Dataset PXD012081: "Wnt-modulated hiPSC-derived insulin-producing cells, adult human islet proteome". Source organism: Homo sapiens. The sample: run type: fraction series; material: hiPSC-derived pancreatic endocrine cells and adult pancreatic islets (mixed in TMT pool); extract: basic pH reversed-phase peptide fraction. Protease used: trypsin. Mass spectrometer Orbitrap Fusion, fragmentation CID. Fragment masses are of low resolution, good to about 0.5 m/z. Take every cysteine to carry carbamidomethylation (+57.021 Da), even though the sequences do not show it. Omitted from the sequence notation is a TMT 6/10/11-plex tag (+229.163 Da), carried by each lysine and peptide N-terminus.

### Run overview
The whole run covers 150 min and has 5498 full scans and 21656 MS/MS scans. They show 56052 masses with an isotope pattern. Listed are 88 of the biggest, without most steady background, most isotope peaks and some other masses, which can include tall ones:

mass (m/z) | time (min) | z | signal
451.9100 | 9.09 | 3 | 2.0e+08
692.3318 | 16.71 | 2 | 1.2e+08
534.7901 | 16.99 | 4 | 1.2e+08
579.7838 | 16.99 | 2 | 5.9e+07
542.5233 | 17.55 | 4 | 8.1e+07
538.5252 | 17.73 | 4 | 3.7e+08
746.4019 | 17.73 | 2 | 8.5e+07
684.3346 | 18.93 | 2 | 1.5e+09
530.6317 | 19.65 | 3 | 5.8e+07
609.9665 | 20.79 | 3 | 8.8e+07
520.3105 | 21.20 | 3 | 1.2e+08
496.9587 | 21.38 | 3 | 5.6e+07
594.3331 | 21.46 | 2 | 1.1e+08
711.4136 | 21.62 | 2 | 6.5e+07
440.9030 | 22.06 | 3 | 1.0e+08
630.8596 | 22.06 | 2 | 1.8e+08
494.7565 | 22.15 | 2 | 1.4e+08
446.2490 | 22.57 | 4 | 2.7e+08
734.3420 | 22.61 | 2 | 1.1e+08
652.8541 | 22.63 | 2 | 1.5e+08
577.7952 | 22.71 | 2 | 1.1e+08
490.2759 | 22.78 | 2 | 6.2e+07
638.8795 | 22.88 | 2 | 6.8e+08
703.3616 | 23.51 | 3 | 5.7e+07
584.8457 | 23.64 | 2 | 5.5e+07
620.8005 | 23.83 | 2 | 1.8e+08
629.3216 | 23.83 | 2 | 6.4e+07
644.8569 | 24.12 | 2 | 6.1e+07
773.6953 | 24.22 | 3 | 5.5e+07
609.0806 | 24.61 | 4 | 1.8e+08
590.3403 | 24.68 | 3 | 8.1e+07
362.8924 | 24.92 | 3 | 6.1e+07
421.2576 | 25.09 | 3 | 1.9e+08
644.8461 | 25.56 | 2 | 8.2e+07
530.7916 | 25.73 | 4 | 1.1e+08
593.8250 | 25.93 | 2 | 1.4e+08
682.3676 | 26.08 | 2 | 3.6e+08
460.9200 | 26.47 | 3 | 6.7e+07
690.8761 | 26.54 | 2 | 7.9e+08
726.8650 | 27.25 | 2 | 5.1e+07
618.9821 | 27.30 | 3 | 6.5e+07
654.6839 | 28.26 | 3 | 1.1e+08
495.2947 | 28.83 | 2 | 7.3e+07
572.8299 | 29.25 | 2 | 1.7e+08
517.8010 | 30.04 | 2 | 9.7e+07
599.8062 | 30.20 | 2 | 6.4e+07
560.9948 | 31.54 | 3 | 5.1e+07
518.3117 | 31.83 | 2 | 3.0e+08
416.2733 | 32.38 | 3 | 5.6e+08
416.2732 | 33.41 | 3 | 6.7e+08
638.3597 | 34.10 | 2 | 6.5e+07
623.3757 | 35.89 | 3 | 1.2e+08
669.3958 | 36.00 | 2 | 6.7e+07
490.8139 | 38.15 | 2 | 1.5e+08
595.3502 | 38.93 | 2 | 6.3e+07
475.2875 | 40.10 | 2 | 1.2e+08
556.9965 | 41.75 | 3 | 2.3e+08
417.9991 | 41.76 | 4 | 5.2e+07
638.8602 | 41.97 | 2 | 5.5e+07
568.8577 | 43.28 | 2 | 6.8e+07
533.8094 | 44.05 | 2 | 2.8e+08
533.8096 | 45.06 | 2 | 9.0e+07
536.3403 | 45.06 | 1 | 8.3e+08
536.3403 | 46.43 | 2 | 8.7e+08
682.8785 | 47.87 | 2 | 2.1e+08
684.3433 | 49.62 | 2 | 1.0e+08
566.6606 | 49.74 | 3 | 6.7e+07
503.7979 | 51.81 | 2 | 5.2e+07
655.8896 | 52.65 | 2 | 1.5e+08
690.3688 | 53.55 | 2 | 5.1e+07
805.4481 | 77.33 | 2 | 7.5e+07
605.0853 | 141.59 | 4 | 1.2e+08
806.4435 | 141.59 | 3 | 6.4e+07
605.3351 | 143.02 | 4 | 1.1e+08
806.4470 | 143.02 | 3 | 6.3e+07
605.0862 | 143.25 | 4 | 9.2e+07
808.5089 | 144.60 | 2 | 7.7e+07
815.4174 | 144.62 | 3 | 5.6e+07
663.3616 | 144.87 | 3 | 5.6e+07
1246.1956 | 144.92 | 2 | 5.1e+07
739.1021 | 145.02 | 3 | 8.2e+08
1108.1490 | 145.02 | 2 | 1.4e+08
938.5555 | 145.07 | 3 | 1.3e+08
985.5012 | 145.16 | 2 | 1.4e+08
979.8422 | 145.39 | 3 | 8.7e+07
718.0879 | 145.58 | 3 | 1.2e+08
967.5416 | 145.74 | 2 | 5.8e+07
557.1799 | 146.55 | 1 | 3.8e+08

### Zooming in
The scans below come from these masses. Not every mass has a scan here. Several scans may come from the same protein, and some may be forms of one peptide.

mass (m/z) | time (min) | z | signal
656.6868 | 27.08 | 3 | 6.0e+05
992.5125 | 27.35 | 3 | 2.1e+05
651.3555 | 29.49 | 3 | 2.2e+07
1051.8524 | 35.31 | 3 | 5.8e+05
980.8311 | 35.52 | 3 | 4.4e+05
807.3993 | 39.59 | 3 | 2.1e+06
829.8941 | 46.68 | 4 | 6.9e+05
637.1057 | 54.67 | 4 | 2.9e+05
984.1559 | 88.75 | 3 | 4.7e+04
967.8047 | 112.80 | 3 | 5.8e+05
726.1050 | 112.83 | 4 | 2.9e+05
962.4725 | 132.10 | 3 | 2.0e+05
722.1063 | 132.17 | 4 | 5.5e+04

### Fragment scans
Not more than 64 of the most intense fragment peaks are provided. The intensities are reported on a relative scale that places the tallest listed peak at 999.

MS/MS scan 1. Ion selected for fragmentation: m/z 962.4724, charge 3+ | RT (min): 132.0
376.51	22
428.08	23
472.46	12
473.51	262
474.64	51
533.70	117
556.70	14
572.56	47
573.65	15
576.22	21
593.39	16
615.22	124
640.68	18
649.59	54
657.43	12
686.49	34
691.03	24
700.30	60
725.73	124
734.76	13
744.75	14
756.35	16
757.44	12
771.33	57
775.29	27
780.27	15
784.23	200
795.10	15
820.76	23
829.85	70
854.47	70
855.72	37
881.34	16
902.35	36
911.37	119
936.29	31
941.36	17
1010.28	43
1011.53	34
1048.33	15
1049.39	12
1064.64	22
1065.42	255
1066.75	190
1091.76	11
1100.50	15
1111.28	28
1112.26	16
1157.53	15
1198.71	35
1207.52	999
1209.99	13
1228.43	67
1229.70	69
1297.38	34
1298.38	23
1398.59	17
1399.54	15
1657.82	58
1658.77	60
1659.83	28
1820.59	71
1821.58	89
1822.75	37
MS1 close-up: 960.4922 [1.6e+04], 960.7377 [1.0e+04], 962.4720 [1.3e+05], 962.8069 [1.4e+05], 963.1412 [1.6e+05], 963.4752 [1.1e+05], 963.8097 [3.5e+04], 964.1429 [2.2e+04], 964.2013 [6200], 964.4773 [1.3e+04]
Explained peaks: 1207.52 b19^2+, 473.51 y2, 1065.42 y8, 615.22 y9^2+, 911.37 b13^2+, 533.70 y8^2+, 1821.58 b13 M+1, 1820.59 b13, 854.47 y6, 1228.43 y9, 1658.77 b12 M+1, 1657.82 b12, 474.64 y2 M+1, 1010.28 b6, 1297.38 b9, 686.49 y4, 1111.28 b7, 1298.38 b9 M+1, 1398.59 b10, 1112.26 b7 M+1, 881.34 b5, 1399.54 b10 M+1
Ranked matches:
1. VFCNMETGETCVYPNPANVPK - 99%

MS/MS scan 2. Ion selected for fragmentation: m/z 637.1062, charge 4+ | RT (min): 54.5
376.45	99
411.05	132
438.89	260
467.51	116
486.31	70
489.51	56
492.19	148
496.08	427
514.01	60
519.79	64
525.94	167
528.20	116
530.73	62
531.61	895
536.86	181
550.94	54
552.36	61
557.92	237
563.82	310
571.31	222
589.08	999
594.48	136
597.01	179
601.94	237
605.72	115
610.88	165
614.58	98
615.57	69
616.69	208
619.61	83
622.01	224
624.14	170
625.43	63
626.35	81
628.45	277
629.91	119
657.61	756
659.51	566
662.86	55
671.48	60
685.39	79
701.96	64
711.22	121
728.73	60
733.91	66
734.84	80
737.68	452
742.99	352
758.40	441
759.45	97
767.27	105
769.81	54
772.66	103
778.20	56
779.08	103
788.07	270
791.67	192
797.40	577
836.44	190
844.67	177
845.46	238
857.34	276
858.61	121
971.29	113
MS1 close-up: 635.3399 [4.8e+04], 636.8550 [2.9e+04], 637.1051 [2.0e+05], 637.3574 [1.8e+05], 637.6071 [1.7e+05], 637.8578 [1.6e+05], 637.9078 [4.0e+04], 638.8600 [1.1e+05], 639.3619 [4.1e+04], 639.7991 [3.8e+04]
Explained peaks: 589.08 y7^2+, 531.61 y6^2+, 657.61 y8^2+, 659.51 b4, 737.68 y9^2+, 758.40 b5, 496.08 y5^2+, 742.99 b11^2+, 563.82 y11^3+, 857.34 b6, 788.07 y10^2+, 536.86 b8^2+, 492.19 y9^3+, 629.91 y13^3+, 467.51 y4^2+, 376.45 y1, 759.45 b5 M+1, 685.39 b10^2+, 733.91 b11-H2O^2+
Ranked matches:
1. NVTDVVNTCHDAGISKK - 99%

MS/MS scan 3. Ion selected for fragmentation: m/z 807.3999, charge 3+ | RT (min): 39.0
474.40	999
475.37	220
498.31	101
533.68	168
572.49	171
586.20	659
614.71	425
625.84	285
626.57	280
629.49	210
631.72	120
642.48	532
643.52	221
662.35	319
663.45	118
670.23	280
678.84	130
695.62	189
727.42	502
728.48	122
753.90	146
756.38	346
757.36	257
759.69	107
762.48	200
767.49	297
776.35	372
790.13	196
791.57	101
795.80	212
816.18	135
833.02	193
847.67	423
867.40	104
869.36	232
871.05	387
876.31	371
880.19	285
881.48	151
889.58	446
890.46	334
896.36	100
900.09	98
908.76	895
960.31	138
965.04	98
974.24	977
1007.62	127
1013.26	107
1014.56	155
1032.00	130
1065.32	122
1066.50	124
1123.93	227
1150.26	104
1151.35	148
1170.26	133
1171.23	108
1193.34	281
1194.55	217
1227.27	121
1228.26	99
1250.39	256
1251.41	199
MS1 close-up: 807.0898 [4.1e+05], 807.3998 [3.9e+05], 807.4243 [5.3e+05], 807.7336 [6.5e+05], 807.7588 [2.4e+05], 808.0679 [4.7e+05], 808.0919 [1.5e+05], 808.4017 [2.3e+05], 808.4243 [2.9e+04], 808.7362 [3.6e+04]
Explained peaks: 474.40 y4, 974.24 b20^2+, 908.76 b19^2+, 727.42 b7, 614.71 y12^2+, 847.67 y17^2+, 871.05 b18-H2O^2+, 876.31 y18^2+, 662.35 y6, 625.84 b13^2+, 880.19 b18^2+, 670.23 b6, 1250.39 b13, 475.37 y4 M+1, 1251.41 b13 M+1, 790.13 y7 or y16-H2O^2+, 960.31 y9, 816.18 b17^2+, 1032.00 y22^2+, 1065.32 b11, 728.48 b7 M+1, 663.45 y6 M+1
Ranked matches:
1. GASGPAGPP[+15.9949]GAQGPP[+15.9949]GLQGMP[+15.9949]GER - 35%

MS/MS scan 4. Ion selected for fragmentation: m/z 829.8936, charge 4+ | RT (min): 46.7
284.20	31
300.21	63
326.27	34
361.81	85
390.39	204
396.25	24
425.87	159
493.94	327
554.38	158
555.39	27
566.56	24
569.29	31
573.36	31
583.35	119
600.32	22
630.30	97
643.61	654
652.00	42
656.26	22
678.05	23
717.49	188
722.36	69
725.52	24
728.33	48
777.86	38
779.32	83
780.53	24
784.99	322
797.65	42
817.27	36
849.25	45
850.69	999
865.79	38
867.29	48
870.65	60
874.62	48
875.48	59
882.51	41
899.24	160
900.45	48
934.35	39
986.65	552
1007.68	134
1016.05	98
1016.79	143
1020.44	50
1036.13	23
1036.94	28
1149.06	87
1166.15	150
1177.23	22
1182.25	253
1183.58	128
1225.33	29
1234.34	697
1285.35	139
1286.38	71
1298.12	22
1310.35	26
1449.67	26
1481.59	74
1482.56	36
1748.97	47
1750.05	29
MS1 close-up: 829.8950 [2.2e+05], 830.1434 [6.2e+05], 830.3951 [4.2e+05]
Explained peaks: 850.69 b8, 1234.34 y25^2+, 643.61 y13^2+, 986.65 y10, 493.94 y10^2+, 784.99 y16^2+, 390.39 b7^2+, 717.49 y7, 425.87 b8^2+, 554.38 b4, 1166.15 b23^2+, 1016.79 b20^2+, 1285.35 y13, 1007.68 b20-H2O^2+, 630.30 y6, 1149.06 y23^2+, 361.81 b6^2+, 779.32 b7, 1286.38 y13 M+1, 722.36 b6, 870.65 y18^2+, 1020.44 b10, 1748.97 b17, 934.35 y19^2+, 573.36 y5, 1750.05 b17 M+1, 1449.67 b14, 1298.12 y27^2+
Ranked matches:
1. GPP[+15.9949]GPAGAP[+15.9949]GPQGFQGNPGEP[+15.9949]GEP[+15.9949]GVSGPM[+15.9949]GPR - 65%

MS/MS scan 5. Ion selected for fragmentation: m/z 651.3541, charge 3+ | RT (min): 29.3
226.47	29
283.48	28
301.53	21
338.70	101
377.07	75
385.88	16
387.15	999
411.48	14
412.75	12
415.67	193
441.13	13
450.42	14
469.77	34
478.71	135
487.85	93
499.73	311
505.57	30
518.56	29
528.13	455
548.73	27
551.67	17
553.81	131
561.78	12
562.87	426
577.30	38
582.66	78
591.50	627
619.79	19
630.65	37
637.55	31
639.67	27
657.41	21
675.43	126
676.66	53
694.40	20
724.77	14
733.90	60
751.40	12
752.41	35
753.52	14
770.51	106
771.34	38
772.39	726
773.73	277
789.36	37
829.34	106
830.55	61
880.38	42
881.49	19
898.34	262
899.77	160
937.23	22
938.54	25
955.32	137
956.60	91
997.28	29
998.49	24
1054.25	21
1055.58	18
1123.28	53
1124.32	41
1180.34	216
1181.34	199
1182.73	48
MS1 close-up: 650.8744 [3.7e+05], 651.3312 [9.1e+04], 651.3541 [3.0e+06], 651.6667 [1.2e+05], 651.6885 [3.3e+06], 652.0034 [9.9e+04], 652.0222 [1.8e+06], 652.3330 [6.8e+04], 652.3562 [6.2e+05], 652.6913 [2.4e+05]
Explained peaks: 387.15 y5^2+, 772.39 y5, 528.13 y9^2+, 499.73 y8^2+, 898.34 b7, 1180.34 b11, 1181.34 b11 M+1, 415.67 y6^2+, 955.32 b8, 478.71 b8^2+, 675.43 y4, 770.51 b6, 829.34 y6, 880.38 b7-H2O, 771.34 b6 M+1, 752.41 b6-H2O, 997.28 y8, 881.49 b7-H2O M+1, 753.52 b6-H2O M+1
Ranked matches:
1. AGEP[+15.9949]GLQGPAGPP[+15.9949]GEK - 70%

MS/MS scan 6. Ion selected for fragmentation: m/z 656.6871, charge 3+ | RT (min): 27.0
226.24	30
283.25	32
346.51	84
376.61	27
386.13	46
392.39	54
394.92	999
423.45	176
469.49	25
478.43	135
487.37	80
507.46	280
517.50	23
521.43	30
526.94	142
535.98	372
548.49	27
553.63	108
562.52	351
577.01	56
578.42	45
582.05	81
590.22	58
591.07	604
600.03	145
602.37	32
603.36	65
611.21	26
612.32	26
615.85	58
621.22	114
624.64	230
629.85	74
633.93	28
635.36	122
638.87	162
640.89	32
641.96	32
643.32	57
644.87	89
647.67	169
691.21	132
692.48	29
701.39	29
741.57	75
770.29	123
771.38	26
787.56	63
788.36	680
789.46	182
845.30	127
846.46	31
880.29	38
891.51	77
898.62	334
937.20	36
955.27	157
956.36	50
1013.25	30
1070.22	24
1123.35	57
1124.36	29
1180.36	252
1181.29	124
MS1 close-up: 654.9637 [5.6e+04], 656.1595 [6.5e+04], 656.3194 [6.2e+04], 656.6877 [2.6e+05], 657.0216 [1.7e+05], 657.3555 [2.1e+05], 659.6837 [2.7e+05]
Explained peaks: 394.92 y5^2+, 788.36 y5, 591.07 b11^2+, 535.98 y9^2+, 562.52 b10^2+, 898.62 b7, 507.46 y8^2+, 1180.36 b11, 789.46 y5 M+1, 423.45 y6^2+, 955.27 b8, 600.03 y10^2+ or b4, 526.94 b9^2+ or y9-H2O^2+, 478.43 b8^2+, 845.30 y6, 1181.29 b11 M+1, 770.29 b6, 582.05 b4-H2O or b11-H2O^2+, 487.37 b3 or y2-H2O, 1123.35 b10, 956.36 b8 M+1, 880.29 b7-H2O, 846.46 y6 M+1, 1124.36 b10 M+1, 771.38 b6 M+1
Ranked matches:
1. AGEP[+15.9949]GLQGPAGP[+15.9949]P[+15.9949]GEK - 60%

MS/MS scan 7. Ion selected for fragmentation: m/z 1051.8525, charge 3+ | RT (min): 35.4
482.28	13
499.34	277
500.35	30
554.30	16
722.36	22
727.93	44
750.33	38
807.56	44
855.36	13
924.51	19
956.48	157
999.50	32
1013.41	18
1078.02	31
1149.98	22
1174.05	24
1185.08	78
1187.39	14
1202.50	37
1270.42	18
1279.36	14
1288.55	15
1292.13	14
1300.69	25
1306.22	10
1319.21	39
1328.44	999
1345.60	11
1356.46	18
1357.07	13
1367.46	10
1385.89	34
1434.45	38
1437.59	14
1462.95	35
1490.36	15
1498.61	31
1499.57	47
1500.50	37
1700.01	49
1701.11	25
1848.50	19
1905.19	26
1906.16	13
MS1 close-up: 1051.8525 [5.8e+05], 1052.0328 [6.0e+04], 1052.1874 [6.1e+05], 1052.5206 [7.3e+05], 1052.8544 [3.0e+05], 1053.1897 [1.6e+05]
Explained peaks: 1328.44 b27^2+, 499.34 y5, 956.48 y31^3+, 1700.01 b17, 727.93 y15^2+, 807.56 b7, 1319.21 b27-H2O^2+, 1434.45 y31^2+, 1202.50 y26^2+, 1385.89 y30^2+, 999.50 y11, 1078.02 b21^2+, 1300.69 y28^2+, 1701.11 b17 M+1, 1174.05 y25^2+
Ranked matches:
1. GPP[+15.9949]GPVGPP[+15.9949]GLTGPAGEP[+15.9949]GREGSP[+15.9949]GADGPP[+15.9949]GR - 70%

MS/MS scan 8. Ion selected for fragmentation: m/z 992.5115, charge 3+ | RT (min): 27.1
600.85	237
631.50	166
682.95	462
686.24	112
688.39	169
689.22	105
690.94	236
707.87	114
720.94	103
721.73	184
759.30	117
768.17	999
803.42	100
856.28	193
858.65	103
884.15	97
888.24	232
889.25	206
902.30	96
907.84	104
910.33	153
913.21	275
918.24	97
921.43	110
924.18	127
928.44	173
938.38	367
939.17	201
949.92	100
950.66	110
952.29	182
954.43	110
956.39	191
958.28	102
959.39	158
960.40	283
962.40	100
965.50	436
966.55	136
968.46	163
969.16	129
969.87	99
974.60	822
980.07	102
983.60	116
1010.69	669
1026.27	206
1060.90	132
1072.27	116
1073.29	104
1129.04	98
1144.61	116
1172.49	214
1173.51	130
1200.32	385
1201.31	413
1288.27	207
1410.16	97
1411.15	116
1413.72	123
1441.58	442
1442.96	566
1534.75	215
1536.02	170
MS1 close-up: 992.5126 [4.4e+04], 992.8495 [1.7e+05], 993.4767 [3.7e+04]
Explained peaks: 768.17 y15^2+, 974.60 b20-H2O^2+, 1010.69 y9, 682.95 y13^2+, 1441.58 b14, 1200.32 b11, 913.21 y8, 600.85 b11^2+, 888.24 y18^2+, 1534.75 y15, 856.28 y7, 956.39 b8-NH3, 952.29 y20^2+, 688.39 y5, 924.18 y19^2+, 759.30 y6, 1072.27 b9, 983.60 b20^2+, 1144.61 b24^2+, 803.42 y16^2+, 902.30 b7
Ranked matches:
1. GDRGETGAVGAP[+15.9949]GAP[+15.9949]GPP[+15.9949]GSPGPAGPTGK - 30%

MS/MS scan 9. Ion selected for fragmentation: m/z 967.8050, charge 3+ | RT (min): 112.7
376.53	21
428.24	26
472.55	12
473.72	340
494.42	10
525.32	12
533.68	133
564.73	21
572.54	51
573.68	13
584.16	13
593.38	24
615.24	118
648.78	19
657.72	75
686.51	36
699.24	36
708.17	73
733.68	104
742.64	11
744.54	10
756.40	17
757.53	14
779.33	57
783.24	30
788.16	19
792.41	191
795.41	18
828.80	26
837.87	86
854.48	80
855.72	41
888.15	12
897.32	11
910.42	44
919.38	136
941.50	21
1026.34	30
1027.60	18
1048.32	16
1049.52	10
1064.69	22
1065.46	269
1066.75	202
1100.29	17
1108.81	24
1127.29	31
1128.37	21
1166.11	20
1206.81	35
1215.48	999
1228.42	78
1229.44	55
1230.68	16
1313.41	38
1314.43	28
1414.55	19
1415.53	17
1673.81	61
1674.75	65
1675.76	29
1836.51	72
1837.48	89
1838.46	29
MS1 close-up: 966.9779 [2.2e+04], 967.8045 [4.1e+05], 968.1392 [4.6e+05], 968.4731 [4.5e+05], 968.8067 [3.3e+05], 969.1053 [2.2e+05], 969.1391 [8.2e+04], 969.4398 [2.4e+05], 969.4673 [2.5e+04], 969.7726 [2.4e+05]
Against scan 1, the neutral mass is about 16.00 Da heavier. Recurring here: that scan's y2, y4, y6, y8, y8^2+ and y9^2+. Shifted by that mass: scan 1's b6 to 1026.34, b7 to 1127.29, b9 to 1313.41, b10 to 1414.55, b12 to 1673.81.
Explained peaks: 1215.48 b19^2+, 473.72 y2, 1065.46 y8, 919.38 b13^2+, 533.68 y8^2+, 615.24 y9^2+, 854.48 y6, 1674.75 b12 M+1, 1673.81 b12, 572.54 y3, 1313.41 b9, 686.51 y4, 1127.29 b7, 1026.34 b6, 1314.43 b9 M+1, 1128.37 b7 M+1, 1414.55 b10, 1415.53 b10 M+1, 573.68 y3 M+1
Ranked matches:
1. VFCNM[+15.9949]ETGETCVYPNPANVPK - 99%

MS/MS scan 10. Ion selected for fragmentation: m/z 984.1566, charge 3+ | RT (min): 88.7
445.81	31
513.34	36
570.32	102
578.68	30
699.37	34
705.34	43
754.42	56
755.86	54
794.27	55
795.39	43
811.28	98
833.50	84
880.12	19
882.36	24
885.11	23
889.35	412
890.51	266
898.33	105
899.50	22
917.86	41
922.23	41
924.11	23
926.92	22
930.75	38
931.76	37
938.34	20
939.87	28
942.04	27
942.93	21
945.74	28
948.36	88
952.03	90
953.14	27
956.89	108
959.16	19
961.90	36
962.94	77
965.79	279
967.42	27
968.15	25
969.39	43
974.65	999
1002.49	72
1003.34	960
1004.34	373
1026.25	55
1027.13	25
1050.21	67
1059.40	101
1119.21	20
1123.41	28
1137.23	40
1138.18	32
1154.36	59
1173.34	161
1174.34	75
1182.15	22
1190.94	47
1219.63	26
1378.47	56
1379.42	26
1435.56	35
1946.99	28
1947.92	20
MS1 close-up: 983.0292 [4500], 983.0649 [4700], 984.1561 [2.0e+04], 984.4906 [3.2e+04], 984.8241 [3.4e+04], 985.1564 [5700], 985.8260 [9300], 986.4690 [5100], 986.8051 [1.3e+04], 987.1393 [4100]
Explained peaks: 974.65 y22^2+, 1003.34 b8, 889.35 y20^2+, 1004.34 b8 M+1, 965.79 y22-NH3^2+ or y22-H2O^2+, 1173.34 b10, 898.33 y10, 570.32 y6, 1059.40 y24^2+, 811.28 y9, 833.50 b6, 962.94 b18^2+, 1174.34 b10 M+1, 1154.36 y13, 754.42 y8, 794.27 y9-NH3, 1026.25 y12, 755.86 y17^2+, 1190.94 b24^2+, 969.39 y11, 705.34 b5, 917.86 y21^2+, 513.34 y5, 1123.41 y25^2+, 1219.63 b25^2+, 899.50 y10 M+1, 1182.15 b24-H2O^2+
Ranked matches:
1. GFTGLQGLP[+15.9949]GPP[+15.9949]GPSGDQGASGP[+15.9949]AGPSGPR - 70%

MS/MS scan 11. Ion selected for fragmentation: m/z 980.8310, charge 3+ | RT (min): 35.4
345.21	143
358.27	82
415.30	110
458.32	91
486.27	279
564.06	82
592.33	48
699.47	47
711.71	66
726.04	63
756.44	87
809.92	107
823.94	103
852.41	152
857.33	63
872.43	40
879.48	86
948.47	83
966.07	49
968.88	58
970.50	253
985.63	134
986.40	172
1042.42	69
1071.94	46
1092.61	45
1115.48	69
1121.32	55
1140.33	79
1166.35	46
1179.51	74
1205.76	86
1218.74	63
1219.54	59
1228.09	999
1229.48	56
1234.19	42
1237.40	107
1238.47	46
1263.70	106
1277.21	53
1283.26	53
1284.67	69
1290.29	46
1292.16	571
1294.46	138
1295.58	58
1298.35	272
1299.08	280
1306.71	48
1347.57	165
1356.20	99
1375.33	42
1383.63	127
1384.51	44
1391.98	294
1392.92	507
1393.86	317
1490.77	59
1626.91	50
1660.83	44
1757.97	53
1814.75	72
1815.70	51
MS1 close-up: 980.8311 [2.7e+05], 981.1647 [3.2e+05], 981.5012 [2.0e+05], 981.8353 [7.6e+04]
Explained peaks: 1228.09 y27^2+, 1292.16 y29^2+, 1299.08 b27^2+, 486.27 b3, 970.50 y10 or b9, 986.40 y21^2+ or b20^2+, 852.41 b17^2+, 345.21 y3, 1294.46 y14, 1383.63 b29^2+, 415.30 b2, 1263.70 y28^2+ or b12-NH3, 823.94 b16^2+, 458.32 a3, 756.44 y8, 1205.76 b25^2+, 879.48 y19^2+, 948.47 b19-H2O^2+, 564.06 b10^2+, 358.27 b1, 1179.51 y26^2+, 1115.48 y24^2+, 1042.42 b21^2+, 726.04 b14^2+, 857.33 y9, 1490.77 y16, 1295.58 y14 M+1, 1757.97 y19, 1283.26 y29-H2O^2+, 592.33 b11^2+, 699.47 y7, 1071.94 y23^2+, 1660.83 y18, 1234.19 b26^2+
Ranked matches:
1. QGAPGASGDRGPP[+15.9949]GPVGPP[+15.9949]GLTGPAGEP[+15.9949]GR - 70%

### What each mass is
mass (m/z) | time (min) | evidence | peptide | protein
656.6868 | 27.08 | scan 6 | AGEP[+15.9949]GLQGPAGP[+15.9949]P[+15.9949]GEK (uncertain) | COL2A1, if the peptide is right
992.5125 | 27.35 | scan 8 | GDRGETGAVGAP[+15.9949]GAP[+15.9949]GPP[+15.9949]GSPGPAGPTGK (only a guess) | COL2A1, if the peptide is right
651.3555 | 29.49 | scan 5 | AGEP[+15.9949]GLQGPAGPP[+15.9949]GEK (uncertain) | COL2A1, if the peptide is right
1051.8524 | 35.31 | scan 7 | GPP[+15.9949]GPVGPP[+15.9949]GLTGPAGEP[+15.9949]GREGSP[+15.9949]GADGPP[+15.9949]GR (uncertain) | COL2A1, if the peptide is right
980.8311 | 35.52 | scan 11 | QGAPGASGDRGPP[+15.9949]GPVGPP[+15.9949]GLTGPAGEP[+15.9949]GR (uncertain) | COL2A1, if the peptide is right
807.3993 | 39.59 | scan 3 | GASGPAGPP[+15.9949]GAQGPP[+15.9949]GLQGMP[+15.9949]GER (only a guess) | COL2A1, if the peptide is right
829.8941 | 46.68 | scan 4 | GPP[+15.9949]GPAGAP[+15.9949]GPQGFQGNPGEP[+15.9949]GEP[+15.9949]GVSGPM[+15.9949]GPR (uncertain) | COL2A1, if the peptide is right
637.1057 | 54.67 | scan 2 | NVTDVVNTCHDAGISKK | RTCB
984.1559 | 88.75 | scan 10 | GFTGLQGLP[+15.9949]GPP[+15.9949]GPSGDQGASGP[+15.9949]AGPSGPR (uncertain) | COL2A1, if the peptide is right
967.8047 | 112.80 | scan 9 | VFCNM[+15.9949]ETGETCVYPNPANVPK | COL2A1
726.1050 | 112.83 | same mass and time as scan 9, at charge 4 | VFCNM[+15.9949]ETGETCVYPNPANVPK | COL2A1
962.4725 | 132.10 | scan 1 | VFCNMETGETCVYPNPANVPK | COL2A1
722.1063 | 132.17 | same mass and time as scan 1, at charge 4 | VFCNMETGETCVYPNPANVPK | COL2A1